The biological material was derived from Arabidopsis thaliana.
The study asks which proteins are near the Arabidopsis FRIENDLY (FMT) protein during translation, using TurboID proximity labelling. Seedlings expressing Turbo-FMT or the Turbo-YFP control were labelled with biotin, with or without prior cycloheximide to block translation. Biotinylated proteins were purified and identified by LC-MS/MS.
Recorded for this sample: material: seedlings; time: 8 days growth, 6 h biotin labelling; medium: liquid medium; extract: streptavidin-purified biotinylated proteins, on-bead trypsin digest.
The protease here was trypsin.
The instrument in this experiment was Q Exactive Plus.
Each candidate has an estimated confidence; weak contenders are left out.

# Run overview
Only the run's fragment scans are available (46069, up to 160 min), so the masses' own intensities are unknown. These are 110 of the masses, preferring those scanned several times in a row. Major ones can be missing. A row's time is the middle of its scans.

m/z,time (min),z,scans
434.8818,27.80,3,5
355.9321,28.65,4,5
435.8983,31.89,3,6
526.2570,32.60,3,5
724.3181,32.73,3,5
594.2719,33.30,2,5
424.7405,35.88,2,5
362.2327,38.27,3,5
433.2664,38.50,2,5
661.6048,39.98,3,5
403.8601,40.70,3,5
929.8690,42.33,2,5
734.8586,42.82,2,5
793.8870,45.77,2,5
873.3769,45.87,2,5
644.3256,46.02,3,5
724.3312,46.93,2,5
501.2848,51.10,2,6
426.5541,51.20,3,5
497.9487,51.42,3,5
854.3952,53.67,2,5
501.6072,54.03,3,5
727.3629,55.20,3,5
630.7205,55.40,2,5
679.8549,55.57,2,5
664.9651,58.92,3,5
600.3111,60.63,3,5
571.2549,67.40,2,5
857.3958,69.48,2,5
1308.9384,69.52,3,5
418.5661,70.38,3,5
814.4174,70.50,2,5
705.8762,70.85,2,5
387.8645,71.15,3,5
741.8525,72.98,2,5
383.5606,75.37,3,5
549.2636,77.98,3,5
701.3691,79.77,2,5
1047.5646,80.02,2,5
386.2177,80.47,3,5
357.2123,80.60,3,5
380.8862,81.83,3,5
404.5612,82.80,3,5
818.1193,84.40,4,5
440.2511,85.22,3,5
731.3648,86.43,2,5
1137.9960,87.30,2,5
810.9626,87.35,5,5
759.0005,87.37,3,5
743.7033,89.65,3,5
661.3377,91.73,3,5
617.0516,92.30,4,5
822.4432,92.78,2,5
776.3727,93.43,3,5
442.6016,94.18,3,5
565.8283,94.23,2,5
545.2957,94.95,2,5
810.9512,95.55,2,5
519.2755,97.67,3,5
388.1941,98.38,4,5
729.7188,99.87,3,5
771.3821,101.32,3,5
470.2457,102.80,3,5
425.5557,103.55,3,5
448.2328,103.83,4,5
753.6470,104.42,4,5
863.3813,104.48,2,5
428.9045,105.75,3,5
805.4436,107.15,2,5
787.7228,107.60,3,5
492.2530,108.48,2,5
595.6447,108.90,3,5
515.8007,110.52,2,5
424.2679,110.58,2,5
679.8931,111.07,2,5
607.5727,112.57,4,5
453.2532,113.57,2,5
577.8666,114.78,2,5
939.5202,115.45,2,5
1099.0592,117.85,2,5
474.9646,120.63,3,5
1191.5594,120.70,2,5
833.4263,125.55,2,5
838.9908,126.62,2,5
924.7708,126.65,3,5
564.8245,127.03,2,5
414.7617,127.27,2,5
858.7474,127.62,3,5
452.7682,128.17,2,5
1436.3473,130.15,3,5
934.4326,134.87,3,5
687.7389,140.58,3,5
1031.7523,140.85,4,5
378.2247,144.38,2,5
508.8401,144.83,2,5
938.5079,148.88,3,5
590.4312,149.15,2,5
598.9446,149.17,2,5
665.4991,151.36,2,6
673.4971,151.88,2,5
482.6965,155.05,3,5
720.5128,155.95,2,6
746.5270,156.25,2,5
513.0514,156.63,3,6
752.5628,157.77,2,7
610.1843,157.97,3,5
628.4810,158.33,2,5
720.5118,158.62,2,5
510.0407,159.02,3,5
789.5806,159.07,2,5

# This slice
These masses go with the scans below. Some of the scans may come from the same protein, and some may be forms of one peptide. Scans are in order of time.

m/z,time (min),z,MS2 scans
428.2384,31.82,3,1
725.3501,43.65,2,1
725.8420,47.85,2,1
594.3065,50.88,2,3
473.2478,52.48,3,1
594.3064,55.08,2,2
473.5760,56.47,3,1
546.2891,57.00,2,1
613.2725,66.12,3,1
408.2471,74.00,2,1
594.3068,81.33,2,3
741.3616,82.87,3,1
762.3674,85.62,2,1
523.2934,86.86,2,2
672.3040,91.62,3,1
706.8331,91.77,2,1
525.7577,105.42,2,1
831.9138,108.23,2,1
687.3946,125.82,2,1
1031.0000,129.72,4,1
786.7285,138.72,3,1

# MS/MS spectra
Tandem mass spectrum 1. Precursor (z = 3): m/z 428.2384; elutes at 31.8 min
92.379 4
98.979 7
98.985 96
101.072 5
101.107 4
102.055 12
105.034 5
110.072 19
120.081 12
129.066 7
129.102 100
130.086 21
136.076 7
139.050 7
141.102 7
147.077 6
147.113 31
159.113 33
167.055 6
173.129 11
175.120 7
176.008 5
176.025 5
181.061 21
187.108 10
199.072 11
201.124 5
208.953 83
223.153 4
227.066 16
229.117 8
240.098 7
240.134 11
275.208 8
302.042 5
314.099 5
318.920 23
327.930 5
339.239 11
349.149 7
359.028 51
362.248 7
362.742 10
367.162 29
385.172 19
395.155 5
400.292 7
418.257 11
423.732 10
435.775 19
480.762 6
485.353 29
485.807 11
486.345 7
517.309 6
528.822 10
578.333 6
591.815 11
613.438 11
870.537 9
Ions assigned:
y1-H2O 129.10
y1 147.11
y1-NH3 130.09
y7(2+) 435.78
b2 227.07
E immonium 102.06
a2 199.07
y5 613.44
y9(2+) 528.82
y6-NH3(2+) 362.74
y7 870.54
y2 275.21
b3 314.10
Q immonium 101.07
b4-H2O 395.16
K immonium 101.11
Shortlist:
1. [-17.0265]-QDSVEQKPLKK (prob. 99%)
Protein: Uncharacterized protein F12B17_10 (F12B17_10, Q9LXB6)

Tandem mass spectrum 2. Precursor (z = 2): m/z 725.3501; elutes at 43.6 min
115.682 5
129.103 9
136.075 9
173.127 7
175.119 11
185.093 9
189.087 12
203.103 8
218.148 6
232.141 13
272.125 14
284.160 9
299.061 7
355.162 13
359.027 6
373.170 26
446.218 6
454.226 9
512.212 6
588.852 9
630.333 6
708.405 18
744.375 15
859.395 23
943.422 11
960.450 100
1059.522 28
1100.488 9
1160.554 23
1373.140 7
Ions assigned:
y9 960.45
y10 1059.52
b4-H2O 373.17
y8 859.40
y7 744.38
b3-H2O 272.13
y2 232.14
b2 189.09
y1 175.12
y9-NH3 943.42
internal-TT-H2O 185.09
internal-TT 203.10
y6 630.33
Shortlist:
1. TSTTVTDNNNGLGR (prob. 99%)
Protein: Uncharacterized protein (C24_LOCUS11992, A0A5S9XA81)

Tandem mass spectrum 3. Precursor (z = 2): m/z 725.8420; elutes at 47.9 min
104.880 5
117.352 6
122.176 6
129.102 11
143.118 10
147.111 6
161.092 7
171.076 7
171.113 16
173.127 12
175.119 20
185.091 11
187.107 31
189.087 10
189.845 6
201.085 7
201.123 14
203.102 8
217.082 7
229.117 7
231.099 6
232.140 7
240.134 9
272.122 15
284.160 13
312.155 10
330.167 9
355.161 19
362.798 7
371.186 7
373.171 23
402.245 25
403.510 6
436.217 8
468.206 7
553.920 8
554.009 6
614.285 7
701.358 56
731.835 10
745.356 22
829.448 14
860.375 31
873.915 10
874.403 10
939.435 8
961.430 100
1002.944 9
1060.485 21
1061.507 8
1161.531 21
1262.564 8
Compared with scan 2, this peptide measures about 0.98 Da heavier. Shared peaks include scan 2's b2, y1 and y2. Moved by the same mass: scan 2's y7 to 745.36, y8 to 860.38, y9 to 961.43.
Ions assigned:
y9 961.43
y8 860.38
y4 402.25
b4-H2O 373.17
y7 745.36
y1 175.12
internal-GL 171.11
b3-H2O 272.12
internal-TV 201.12
internal-TV-CO 173.13
internal-TT-H2O 185.09
b2 189.09
internal-GL-CO 143.12
internal-TT 203.10
y2 232.14
internal-TD 217.08
a2 161.09
y6-NH3 614.29
b2-H2O 171.08
Shortlist:
1. TSTTVTDNNN[+0.9840]GLGR (prob. 95%)
Protein: Uncharacterized protein (C24_LOCUS11992, A0A5S9XA81)

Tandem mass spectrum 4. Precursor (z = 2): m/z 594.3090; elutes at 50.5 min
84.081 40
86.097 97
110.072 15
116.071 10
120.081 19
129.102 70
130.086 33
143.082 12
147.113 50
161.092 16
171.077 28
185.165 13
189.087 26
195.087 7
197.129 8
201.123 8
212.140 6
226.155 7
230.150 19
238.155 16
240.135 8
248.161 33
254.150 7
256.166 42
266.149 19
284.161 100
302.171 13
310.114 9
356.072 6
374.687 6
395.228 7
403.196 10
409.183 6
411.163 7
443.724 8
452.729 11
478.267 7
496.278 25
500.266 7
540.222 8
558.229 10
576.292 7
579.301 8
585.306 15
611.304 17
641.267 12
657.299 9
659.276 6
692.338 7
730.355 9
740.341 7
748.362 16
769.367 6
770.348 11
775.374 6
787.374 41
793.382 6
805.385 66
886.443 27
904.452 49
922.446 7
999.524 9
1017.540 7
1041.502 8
Ions assigned:
y1-H2O 129.10
y1 147.11
K-NH3 immonium 84.08
y2 248.16
y1-NH3 130.09
y2-H2O 230.15
prec-H2O(2+) 585.31
b9 1041.50
b2-NH3 240.14
b8-H2O 922.45
y6 775.37
Shortlist:
1. KQVGNYYSTK (prob. 70%)
Protein: Uncharacterized protein (AN1_LOCUS2662, A0A654EEQ3), if the peptide is right

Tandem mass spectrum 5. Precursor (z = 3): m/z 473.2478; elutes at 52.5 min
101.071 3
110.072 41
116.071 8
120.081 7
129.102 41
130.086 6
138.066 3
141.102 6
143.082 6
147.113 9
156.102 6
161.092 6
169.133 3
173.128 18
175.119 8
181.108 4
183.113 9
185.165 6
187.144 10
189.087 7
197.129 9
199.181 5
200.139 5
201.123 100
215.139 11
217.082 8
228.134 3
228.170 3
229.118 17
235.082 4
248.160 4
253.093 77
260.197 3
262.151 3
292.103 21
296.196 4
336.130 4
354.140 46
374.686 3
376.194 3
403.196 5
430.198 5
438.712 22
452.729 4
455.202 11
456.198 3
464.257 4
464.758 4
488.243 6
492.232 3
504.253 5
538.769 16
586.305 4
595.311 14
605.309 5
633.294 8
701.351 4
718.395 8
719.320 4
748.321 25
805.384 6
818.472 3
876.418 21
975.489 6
Ions assigned:
a2 201.12
y6 748.32
y7(2+) 438.71
y7 876.42
b2 229.12
y9(2+) 538.77
y10(2+) 595.31
y1 175.12
y5 633.29
y8 975.49
y8(2+) 488.24
y7-NH3(2+) 430.20
y4 504.25
y10-H2O(2+) 586.31
Q immonium 101.07
y3 376.19
y2 262.15
Shortlist:
1. DIITVKDEQNSR (prob. 99%)
Protein: Small ribosomal subunit protein uS4c (rps4, P56799)

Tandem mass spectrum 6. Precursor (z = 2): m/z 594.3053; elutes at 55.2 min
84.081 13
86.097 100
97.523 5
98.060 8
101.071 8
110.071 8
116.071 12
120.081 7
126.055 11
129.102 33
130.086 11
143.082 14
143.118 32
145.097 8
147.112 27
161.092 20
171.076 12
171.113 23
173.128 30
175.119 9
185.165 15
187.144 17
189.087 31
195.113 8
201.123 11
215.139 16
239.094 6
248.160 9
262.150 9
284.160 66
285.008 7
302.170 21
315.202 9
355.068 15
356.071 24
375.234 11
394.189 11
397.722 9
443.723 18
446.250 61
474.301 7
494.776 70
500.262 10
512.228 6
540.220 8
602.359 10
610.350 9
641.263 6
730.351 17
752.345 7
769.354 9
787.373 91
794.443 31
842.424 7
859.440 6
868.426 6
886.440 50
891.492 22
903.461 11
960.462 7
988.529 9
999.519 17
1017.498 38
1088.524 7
Ions assigned:
L/I immonium 86.10
y8-NH3 886.44
y10 1017.50
a2 143.12
b2 171.11
y8-NH3(2+) 443.72
y3 375.23
y8 903.46
y5 602.36
y2 262.15
y1 175.12
Q immonium 101.07
y11 1088.52
y9 960.46
y4 474.30
Shortlist:
1. VAGGN[+0.9840]GEQVLSR (prob. 95%)
Protein: Callose synthase 10 (CALS10, Q9SJM0) (or a close relative)

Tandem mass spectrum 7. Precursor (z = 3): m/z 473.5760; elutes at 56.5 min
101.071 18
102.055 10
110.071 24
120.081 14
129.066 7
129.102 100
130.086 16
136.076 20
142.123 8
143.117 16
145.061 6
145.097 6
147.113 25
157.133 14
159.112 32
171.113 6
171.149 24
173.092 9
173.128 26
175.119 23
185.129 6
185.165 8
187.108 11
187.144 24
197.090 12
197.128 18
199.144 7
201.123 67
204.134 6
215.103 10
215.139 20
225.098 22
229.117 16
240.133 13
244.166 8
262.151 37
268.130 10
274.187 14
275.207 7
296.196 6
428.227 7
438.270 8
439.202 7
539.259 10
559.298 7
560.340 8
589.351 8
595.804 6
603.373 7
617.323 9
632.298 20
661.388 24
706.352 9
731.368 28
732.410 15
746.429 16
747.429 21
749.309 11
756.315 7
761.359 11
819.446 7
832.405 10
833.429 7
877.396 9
Relative to scan 5, this peptide measures about 0.98 Da heavier. Shared peaks include scan 5's b2, y1 and y2. Moved by the same mass, divided by the ion's charge: scan 5's y6 to 749.31, y7 to 877.40, y7(2+) to 439.20, y9(2+) to 539.26, y10(2+) to 595.80.
Ions assigned:
a2 201.12
y2 262.15
y1 175.12
Q immonium 101.07
b2 229.12
y6 749.31
y9(2+) 539.26
E immonium 102.06
y7 877.40
y7(2+) 439.20
y10(2+) 595.80
Shortlist:
1. DIITVKDEQN[+0.9840]SR (prob. 80%)
Protein: Small ribosomal subunit protein uS4c (rps4, P56799), if the peptide is right

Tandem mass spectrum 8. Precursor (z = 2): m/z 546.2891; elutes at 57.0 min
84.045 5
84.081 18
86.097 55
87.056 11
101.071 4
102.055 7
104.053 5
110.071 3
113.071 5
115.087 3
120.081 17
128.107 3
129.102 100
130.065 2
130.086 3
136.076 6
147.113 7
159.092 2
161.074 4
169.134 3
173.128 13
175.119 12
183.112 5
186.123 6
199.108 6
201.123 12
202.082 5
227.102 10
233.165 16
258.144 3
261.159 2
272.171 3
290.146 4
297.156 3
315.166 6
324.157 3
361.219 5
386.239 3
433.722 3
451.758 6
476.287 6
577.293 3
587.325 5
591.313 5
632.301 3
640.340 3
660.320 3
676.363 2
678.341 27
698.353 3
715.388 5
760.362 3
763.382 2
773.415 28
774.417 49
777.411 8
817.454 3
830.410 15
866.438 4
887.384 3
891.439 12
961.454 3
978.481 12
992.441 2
Ions assigned:
L/I immonium 86.10
y6 678.34
a2 173.13
y1 175.12
y9 978.48
y8 891.44
b2 201.12
N immonium 87.06
y7 777.41
b3 315.17
y4 476.29
y5 591.31
b2-H2O 183.11
b3-H2O 297.16
y9-NH3 961.45
y6-H2O 660.32
Shortlist:
1. ISNVSDITSR (prob. 99%)
Protein: Uncharacterized protein (C24_LOCUS11992, A0A5S9XA81)

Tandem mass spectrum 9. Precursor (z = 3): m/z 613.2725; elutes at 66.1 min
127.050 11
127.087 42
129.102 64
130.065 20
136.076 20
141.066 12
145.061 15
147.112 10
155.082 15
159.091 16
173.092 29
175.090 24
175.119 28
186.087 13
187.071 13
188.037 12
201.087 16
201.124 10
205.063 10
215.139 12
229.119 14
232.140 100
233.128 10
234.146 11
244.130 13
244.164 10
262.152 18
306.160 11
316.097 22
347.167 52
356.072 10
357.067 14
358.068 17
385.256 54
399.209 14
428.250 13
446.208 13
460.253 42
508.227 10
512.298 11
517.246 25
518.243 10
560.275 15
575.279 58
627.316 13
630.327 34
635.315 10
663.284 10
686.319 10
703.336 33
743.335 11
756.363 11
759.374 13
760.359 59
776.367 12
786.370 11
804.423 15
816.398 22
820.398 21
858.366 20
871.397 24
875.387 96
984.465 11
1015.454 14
Ions assigned:
y2 232.14
y8 875.39
y7 760.36
y5 575.28
y3 347.17
y4 460.25
b6 630.33
y6 703.34
y1 175.12
b5 517.25
a2 175.09
b8 816.40
y8-NH3 858.37
internal-DL 229.12
internal-DA 187.07
internal-KD 244.13
b7 759.37
internal-GQ 186.09
b4 446.21
internal-KDAI 428.25
y7-NH3 743.34
internal-DL-CO 201.12
y6-NH3 686.32
internal-GM[+15.9949] 205.06
Shortlist:
1. AMKDAIEGM[+15.9949]N[+0.9840]GQDLDGR (prob. 40%)
Protein: Glycine-rich RNA-binding protein 7 (RBG7, Q03250), if the peptide is right

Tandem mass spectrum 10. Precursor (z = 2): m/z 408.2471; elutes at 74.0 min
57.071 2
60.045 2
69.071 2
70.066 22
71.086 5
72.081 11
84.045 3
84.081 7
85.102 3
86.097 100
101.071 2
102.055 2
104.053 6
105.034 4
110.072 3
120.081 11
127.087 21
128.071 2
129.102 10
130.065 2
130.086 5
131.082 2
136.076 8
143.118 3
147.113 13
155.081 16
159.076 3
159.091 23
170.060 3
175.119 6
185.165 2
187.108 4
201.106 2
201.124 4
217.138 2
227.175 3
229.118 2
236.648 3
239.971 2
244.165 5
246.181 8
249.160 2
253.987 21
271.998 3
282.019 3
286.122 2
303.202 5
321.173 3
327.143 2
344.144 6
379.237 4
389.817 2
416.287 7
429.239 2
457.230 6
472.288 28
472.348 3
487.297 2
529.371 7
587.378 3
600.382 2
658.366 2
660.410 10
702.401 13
Ions assigned:
L/I immonium 86.10
P immonium 70.07
a2 127.09
b2 155.08
y1 147.11
V immonium 72.08
y1-H2O 129.10
y6 660.41
y2 246.18
y5 529.37
K-NH3 immonium 84.08
y4 416.29
M immonium 104.05
y1-NH3 130.09
y3 303.20
y7(2+) 379.24
internal-LL 227.18
b3 286.12
Shortlist:
1. GPMLLGVK selected as M+1 (prob. 90%)
Probably co-isolated: VEDLVIK, charge 2, m/z 408.25; its peaks: b2 229.12, b3 344.14, b4 457.23, y4 472.35, y5 587.38

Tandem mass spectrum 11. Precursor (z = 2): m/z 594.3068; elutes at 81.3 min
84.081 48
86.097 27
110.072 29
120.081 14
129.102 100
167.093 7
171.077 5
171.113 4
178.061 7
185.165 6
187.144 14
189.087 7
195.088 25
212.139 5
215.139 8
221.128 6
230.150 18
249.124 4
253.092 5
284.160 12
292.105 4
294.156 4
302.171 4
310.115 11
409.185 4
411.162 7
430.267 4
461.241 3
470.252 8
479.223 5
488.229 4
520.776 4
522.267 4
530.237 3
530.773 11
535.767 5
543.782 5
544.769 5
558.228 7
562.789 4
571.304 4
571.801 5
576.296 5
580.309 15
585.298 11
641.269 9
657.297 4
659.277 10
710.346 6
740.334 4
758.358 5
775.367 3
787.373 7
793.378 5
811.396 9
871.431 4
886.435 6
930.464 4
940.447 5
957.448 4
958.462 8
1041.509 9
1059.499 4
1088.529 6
Ions assigned:
y1-H2O 129.10
K-NH3 immonium 84.08
y2-H2O 230.15
prec-H2O(2+) 585.30
b9 1041.51
b8 940.45
y9 1059.50
y6 775.37
Shortlist:
1. KQVGNYYSTK (prob. 70%)
Protein: Uncharacterized protein (AN1_LOCUS2662, A0A654EEQ3), if the peptide is right

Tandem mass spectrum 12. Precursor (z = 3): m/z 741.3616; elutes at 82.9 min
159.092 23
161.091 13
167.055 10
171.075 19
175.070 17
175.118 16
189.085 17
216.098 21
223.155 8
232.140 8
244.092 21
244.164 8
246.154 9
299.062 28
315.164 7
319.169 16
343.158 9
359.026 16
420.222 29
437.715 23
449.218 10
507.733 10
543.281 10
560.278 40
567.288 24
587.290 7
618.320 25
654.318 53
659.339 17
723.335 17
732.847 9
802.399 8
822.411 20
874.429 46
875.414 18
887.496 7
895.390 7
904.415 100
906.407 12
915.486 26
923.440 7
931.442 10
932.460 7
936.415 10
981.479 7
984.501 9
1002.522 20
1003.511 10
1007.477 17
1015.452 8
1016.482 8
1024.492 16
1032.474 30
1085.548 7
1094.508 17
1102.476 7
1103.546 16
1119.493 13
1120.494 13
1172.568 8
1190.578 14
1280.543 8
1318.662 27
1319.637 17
Ions assigned:
y8 904.42
y6 654.32
y9 1032.47
y4 420.22
b13 1318.66
b9 915.49
b6 618.32
y5 567.29
internal-SQ 216.10
b3-H2O 244.09
b10 1002.52
internal-ST-H2O 171.08
b2 175.07
y7-H2O 723.34
internal-ST 189.09
y1 175.12
b20(2+) 1024.49
y3 319.17
b12 1190.58
y10+i 1120.49
y10 1119.49
internal-ST-CO 161.09
b11-H2O(2+) 543.28
y17(2+) 931.44
y9-H2O(2+) 507.73
b4-H2O 343.16
b14-NH3(2+) 732.85
b10-H2O 984.50
b8 802.40
b12-H2O 1172.57
y9-NH3 1015.45
y2 232.14
b12-NH3(2+) 587.29
b11-H2O 1085.55
y10-NH3 1102.48
a9 887.50
Shortlist:
1. SSSVTRPSISTSQYSSFTSGR (prob. 99%)
Protein: Uncharacterized protein (C24_LOCUS11992, A0A5S9XA81)

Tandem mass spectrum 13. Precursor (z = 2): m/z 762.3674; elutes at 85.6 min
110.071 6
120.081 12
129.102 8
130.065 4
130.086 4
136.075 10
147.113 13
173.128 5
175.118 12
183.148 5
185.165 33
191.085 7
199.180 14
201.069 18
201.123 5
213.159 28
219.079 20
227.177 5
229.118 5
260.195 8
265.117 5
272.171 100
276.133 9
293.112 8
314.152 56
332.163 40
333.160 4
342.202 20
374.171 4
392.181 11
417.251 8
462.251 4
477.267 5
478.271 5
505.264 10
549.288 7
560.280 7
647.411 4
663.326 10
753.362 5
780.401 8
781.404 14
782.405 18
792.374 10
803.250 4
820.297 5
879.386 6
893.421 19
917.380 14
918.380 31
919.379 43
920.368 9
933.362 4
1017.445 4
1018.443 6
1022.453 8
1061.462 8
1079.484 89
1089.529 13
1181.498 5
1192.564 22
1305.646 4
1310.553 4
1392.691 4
Ions assigned:
y10 1079.48
b3-H2O 314.15
b3 332.16
y11 1192.56
b2 219.08
y8 893.42
b2-H2O 201.07
y1 147.11
y7 792.37
y6 663.33
y2 260.20
y10-H2O 1061.46
y1-H2O 129.10
y9 1022.45
a2 191.09
y5 549.29
prec-H2O(2+) 753.36
y1-NH3 130.09
y4 462.25
y12 1305.65
y13 1392.69
Shortlist:
1. MSLIGETENSSDIK (prob. 99%)
Protein: Uncharacterized protein F12B17_10 (F12B17_10, Q9LXB6)

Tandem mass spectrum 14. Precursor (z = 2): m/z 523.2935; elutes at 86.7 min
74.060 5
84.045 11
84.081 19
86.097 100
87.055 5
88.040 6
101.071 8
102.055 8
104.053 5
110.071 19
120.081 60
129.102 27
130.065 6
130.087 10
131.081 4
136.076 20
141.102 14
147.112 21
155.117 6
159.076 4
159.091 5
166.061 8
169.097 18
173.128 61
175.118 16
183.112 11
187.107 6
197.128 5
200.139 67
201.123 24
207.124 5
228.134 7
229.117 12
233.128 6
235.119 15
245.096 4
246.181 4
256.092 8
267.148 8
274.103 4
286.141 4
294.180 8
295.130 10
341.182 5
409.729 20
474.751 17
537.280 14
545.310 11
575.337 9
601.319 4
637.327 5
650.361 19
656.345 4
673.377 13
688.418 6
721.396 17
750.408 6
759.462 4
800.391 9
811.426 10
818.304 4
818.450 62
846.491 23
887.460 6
Ions assigned:
L/I immonium 86.10
a2 200.14
y7 818.45
F immonium 120.08
y7(2+) 409.73
y5 650.36
internal-PA 169.10
y6 721.40
y1 175.12
internal-PA-CO 141.10
y4 537.28
Q-NH3 immonium 84.05
Q immonium 101.07
b2 228.13
a1 87.06
Shortlist:
1. NIPAISQFR (prob. 98%)
Protein: Uncharacterized protein (C24_LOCUS11992, A0A5S9XA81)
Probably co-isolated: SISAISLEVK, charge 2, m/z 523.81; its peaks: y1 147.11, b2 201.12, y2 246.18, y5 575.34, y6 688.42, y7 759.46, y8 846.49

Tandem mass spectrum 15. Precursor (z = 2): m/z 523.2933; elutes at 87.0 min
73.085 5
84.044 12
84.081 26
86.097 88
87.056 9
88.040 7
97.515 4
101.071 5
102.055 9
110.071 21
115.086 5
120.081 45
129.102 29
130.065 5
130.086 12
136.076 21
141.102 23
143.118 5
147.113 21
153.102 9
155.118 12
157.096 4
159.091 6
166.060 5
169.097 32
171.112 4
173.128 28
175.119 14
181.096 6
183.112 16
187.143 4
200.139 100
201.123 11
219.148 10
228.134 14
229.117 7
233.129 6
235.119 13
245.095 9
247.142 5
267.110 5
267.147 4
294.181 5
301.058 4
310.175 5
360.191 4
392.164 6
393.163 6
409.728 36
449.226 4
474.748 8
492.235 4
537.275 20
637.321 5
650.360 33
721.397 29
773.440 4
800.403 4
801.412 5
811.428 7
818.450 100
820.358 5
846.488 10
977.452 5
Same precursor as scan 14 and at about the same time. The peaks in common include scan 14's b2, y1, y4, y5, y6, y7 and y7(2+).
Ions assigned:
y7 818.45
a2 200.14
L/I immonium 86.10
F immonium 120.08
y7(2+) 409.73
y5 650.36
internal-PA 169.10
y6 721.40
internal-IS-CO 173.13
internal-PA-CO 141.10
y4 537.28
internal-IS-H2O 183.11
y1 175.12
b2 228.13
Q-NH3 immonium 84.04
internal-IS 201.12
a1 87.06
Q immonium 101.07
Shortlist:
1. NIPAISQFR (prob. 99%)
Protein: Uncharacterized protein (C24_LOCUS11992, A0A5S9XA81)

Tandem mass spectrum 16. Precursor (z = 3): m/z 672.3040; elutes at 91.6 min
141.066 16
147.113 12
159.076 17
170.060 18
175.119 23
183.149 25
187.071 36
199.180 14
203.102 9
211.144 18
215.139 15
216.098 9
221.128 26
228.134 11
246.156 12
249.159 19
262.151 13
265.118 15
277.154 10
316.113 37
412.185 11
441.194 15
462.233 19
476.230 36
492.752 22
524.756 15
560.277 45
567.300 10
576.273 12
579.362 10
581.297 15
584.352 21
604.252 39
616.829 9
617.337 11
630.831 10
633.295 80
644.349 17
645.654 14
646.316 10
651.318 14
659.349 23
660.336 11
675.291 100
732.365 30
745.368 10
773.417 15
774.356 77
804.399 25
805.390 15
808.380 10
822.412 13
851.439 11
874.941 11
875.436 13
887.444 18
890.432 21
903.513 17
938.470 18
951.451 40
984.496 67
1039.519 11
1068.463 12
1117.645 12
Ions assigned: no assignments
Shortlist: unidentified

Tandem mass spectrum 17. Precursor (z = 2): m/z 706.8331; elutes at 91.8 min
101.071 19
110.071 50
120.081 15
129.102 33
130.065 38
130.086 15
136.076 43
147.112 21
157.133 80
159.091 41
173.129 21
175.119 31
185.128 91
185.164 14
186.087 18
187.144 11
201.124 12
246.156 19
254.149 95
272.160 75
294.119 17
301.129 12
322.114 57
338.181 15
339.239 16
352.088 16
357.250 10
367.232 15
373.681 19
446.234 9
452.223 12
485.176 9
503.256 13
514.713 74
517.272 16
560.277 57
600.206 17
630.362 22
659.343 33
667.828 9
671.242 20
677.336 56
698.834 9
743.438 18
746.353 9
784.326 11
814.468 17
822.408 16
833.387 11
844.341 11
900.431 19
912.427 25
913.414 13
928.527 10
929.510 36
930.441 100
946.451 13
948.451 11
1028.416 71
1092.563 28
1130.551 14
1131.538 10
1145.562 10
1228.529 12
Ions assigned: no assignments
Shortlist: unassigned

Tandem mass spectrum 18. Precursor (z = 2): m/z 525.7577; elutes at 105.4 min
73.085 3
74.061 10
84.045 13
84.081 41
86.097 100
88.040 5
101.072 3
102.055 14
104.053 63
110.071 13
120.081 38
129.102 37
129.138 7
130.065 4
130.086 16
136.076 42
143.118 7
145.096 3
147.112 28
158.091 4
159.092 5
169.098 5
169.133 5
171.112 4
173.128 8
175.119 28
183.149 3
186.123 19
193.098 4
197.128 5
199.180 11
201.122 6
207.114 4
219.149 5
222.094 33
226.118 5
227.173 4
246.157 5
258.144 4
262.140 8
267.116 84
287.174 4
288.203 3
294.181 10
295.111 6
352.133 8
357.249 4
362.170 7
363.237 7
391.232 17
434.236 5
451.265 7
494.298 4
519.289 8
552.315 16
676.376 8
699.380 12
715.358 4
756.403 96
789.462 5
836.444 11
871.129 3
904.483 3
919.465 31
Ions assigned:
L/I immonium 86.10
y6 756.40
a2 267.12
M immonium 104.05
Y immonium 136.08
F immonium 120.08
y7 919.47
y1 175.12
y4 552.32
y5 699.38
T immonium 74.06
b3 352.13
y3 451.27
b2 295.11
y3-NH3 434.24
y1-NH3 158.09
y2 288.20
Shortlist:
1. MYGFTYLR (prob. 99%)
Protein: Beta-amylase 5 (BAM5, P25853)

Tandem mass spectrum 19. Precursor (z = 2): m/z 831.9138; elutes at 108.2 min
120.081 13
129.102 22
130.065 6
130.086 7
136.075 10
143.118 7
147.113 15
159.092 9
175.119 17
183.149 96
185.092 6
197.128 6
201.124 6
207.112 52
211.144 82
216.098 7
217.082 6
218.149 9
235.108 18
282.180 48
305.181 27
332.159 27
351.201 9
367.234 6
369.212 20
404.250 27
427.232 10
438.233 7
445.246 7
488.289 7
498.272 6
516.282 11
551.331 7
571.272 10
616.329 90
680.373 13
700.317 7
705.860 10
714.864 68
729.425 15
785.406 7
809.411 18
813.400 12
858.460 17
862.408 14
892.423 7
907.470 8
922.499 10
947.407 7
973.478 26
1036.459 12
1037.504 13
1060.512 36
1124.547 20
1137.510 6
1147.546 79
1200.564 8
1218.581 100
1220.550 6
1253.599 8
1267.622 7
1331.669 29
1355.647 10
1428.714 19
Ions assigned:
y12 1218.58
internal-PL-CO 183.15
y6 616.33
internal-PL 211.14
y11 1147.55
y14(2+) 714.86
a2 207.11
internal-PLA 282.18
y10 1060.51
y13 1331.67
y4 404.25
y3 305.18
b3 332.16
y9 973.48
y1-H2O 129.10
internal-PLAS 369.21
y14 1428.71
b2 235.11
y8 858.46
y7 729.43
y1 147.11
F immonium 120.08
b5 516.28
y14-H2O(2+) 705.86
internal-PLASSD 571.27
b4-H2O 427.23
y2 218.15
y12-H2O 1200.56
y1-NH3 130.09
b4 445.25
a5 488.29
y2-NH3 201.12
b5-H2O 498.27
Shortlist:
1. SFPLASSDELPDVSAK (prob. 99%)
Protein: Uncharacterized protein (C24_LOCUS11992, A0A5S9XA81)

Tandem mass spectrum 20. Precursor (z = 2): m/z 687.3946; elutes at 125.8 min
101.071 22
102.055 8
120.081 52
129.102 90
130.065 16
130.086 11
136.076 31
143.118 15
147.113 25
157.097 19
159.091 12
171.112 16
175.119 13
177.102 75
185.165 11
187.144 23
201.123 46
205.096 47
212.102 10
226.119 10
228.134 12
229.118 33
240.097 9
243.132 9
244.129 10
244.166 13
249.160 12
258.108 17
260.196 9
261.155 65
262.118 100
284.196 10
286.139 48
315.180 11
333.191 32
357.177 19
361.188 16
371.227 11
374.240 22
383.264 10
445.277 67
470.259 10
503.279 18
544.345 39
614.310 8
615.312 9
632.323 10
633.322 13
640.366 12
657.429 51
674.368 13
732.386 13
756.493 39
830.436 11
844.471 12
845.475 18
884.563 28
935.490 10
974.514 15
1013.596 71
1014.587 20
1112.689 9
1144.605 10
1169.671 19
Ions assigned:
b3 262.12
y1-H2O 129.10
a2 177.10
y9 1013.60
y4 445.28
y2 261.16
F immonium 120.08
y6 657.43
internal-GVE 286.14
b2 205.10
internal-VE-CO 201.12
y7 756.49
y5 544.35
internal-VE 229.12
a4 333.19
y8 884.56
y1 147.11
y3 374.24
Q immonium 101.07
internal-VEQ 357.18
internal-GV 157.10
internal-EQ 258.11
b4 361.19
internal-VA 171.11
internal-VA-CO 143.12
internal-QV 228.13
y1-NH3 130.09
b8 830.44
internal-VIVA 383.26
y2-NH3 244.13
internal-IVA 284.20
internal-EQVI 470.26
internal-EQ-H2O 240.10
E immonium 102.06
Shortlist:
1. GFGVEQVIVAINK (prob. 99%)
Protein: Uncharacterized protein F12B17_10 (F12B17_10, Q9LXB6)

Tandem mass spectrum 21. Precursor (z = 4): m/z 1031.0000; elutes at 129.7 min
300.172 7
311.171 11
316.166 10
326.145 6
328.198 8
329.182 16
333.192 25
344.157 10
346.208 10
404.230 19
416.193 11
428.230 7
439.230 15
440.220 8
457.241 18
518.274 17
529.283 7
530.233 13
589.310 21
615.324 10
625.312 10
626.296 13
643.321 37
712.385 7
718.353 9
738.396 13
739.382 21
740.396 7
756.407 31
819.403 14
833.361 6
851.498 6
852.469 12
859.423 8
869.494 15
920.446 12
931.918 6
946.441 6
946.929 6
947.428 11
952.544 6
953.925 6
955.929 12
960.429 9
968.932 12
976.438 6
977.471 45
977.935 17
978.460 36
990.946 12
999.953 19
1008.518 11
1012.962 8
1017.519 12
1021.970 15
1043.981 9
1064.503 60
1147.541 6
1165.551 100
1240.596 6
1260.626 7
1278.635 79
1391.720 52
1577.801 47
Ions assigned: no assignments
Shortlist: none found

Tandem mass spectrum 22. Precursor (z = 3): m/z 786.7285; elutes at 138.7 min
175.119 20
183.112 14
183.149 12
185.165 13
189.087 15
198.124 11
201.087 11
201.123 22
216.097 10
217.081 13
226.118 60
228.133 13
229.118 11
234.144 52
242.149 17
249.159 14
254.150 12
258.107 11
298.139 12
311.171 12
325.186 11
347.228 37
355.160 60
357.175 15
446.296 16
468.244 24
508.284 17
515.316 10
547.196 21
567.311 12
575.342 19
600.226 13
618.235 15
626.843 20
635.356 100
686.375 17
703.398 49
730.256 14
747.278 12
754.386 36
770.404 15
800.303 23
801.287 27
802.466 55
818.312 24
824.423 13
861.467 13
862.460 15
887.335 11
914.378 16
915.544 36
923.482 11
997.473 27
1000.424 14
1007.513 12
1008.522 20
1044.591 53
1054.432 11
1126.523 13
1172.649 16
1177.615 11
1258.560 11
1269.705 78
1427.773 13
Ions assigned:
y11(2+) 635.36
y11 1269.71
internal-PQE 355.16
internal-PQ 226.12
y7 802.47
y9 1044.59
y2 234.14
y6 703.40
y3 347.23
y8 915.54
b8-NH3 801.29
internal-PQEL 468.24
b8 818.31
b8-H2O 800.30
internal-LS 201.12
b5 547.20
y11-NH3(2+) 626.84
y5 575.34
y6-NH3 686.38
y10 1172.65
y4 446.30
b9-NH3 914.38
internal-VQE 357.18
b6 618.24
a2 189.09
y16-NH3(2+) 862.46
b7-NH3 730.26
internal-LS-H2O 183.11
b10-H2O 1000.42
y13 1427.77
b2 217.08
internal-VQ 228.13
b6-H2O 600.23
b7 747.28
internal-PQELV 567.31
internal-AE 201.09
internal-PQ-CO 198.12
internal-QE 258.11
internal-EV 229.12
internal-NT 216.10
Shortlist:
1. DTDNTAEALSAPQELVQEVLSK (prob. 99%)
Protein: Beta-amylase 5 (BAM5, P25853)

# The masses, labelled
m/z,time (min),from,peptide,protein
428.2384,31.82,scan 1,[-17.0265]-QDSVEQKPLKK,Uncharacterized protein F12B17_10 (Q9LXB6)
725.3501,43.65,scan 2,TSTTVTDNNNGLGR,Uncharacterized protein (A0A5S9XA81)
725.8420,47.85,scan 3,TSTTVTDNNN[+0.9840]GLGR,Uncharacterized protein (A0A5S9XA81)
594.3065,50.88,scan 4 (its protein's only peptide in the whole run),KQVGNYYSTK (uncertain),"Uncharacterized protein (A0A654EEQ3), if the peptide is right (rests on one peptide)"
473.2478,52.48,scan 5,DIITVKDEQNSR,rps4
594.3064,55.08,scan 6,VAGGN[+0.9840]GEQVLSR,CALS10 (or a close relative)
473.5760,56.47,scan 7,DIITVKDEQN[+0.9840]SR (uncertain),"rps4, if the peptide is right"
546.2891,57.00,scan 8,ISNVSDITSR,Uncharacterized protein (A0A5S9XA81)
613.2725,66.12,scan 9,AMKDAIEGM[+15.9949]N[+0.9840]GQDLDGR (only a guess),"RBG7, if the peptide is right"
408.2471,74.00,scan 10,GPMLLGVK selected as M+1,-
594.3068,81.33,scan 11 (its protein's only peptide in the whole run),KQVGNYYSTK (uncertain),"Uncharacterized protein (A0A654EEQ3), if the peptide is right (rests on one peptide)"
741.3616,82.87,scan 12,SSSVTRPSISTSQYSSFTSGR,Uncharacterized protein (A0A5S9XA81)
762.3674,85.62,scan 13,MSLIGETENSSDIK,Uncharacterized protein F12B17_10 (Q9LXB6)
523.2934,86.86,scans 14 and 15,NIPAISQFR,Uncharacterized protein (A0A5S9XA81)
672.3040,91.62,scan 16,unknown,-
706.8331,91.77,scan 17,unknown,-
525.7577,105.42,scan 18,MYGFTYLR,BAM5
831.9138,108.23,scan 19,SFPLASSDELPDVSAK,Uncharacterized protein (A0A5S9XA81)
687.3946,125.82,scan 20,GFGVEQVIVAINK,Uncharacterized protein F12B17_10 (Q9LXB6)
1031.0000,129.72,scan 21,unknown,-
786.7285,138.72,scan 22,DTDNTAEALSAPQELVQEVLSK,BAM5

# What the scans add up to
- Scans 1, 13 and 20: 3 peptides of Uncharacterized protein F12B17_10 (F12B17_10, Q9LXB6). These scans cover residues 264-274, 336-349 and 512-524 of its 804 residues.
- Scans 2, 3, 8, 12, 14, 15 and 19: 5 peptides of Uncharacterized protein (C24_LOCUS11992, A0A5S9XA81). These scans cover residues 14-22, 56-71, 156-176, 410-419 and 424-437 of its 569 residues.
- Scans 18 and 22: 2 peptides of Beta-amylase 5 (BAM5, P25853). These scans cover residues 351-372 and 416-423 of its 498 residues.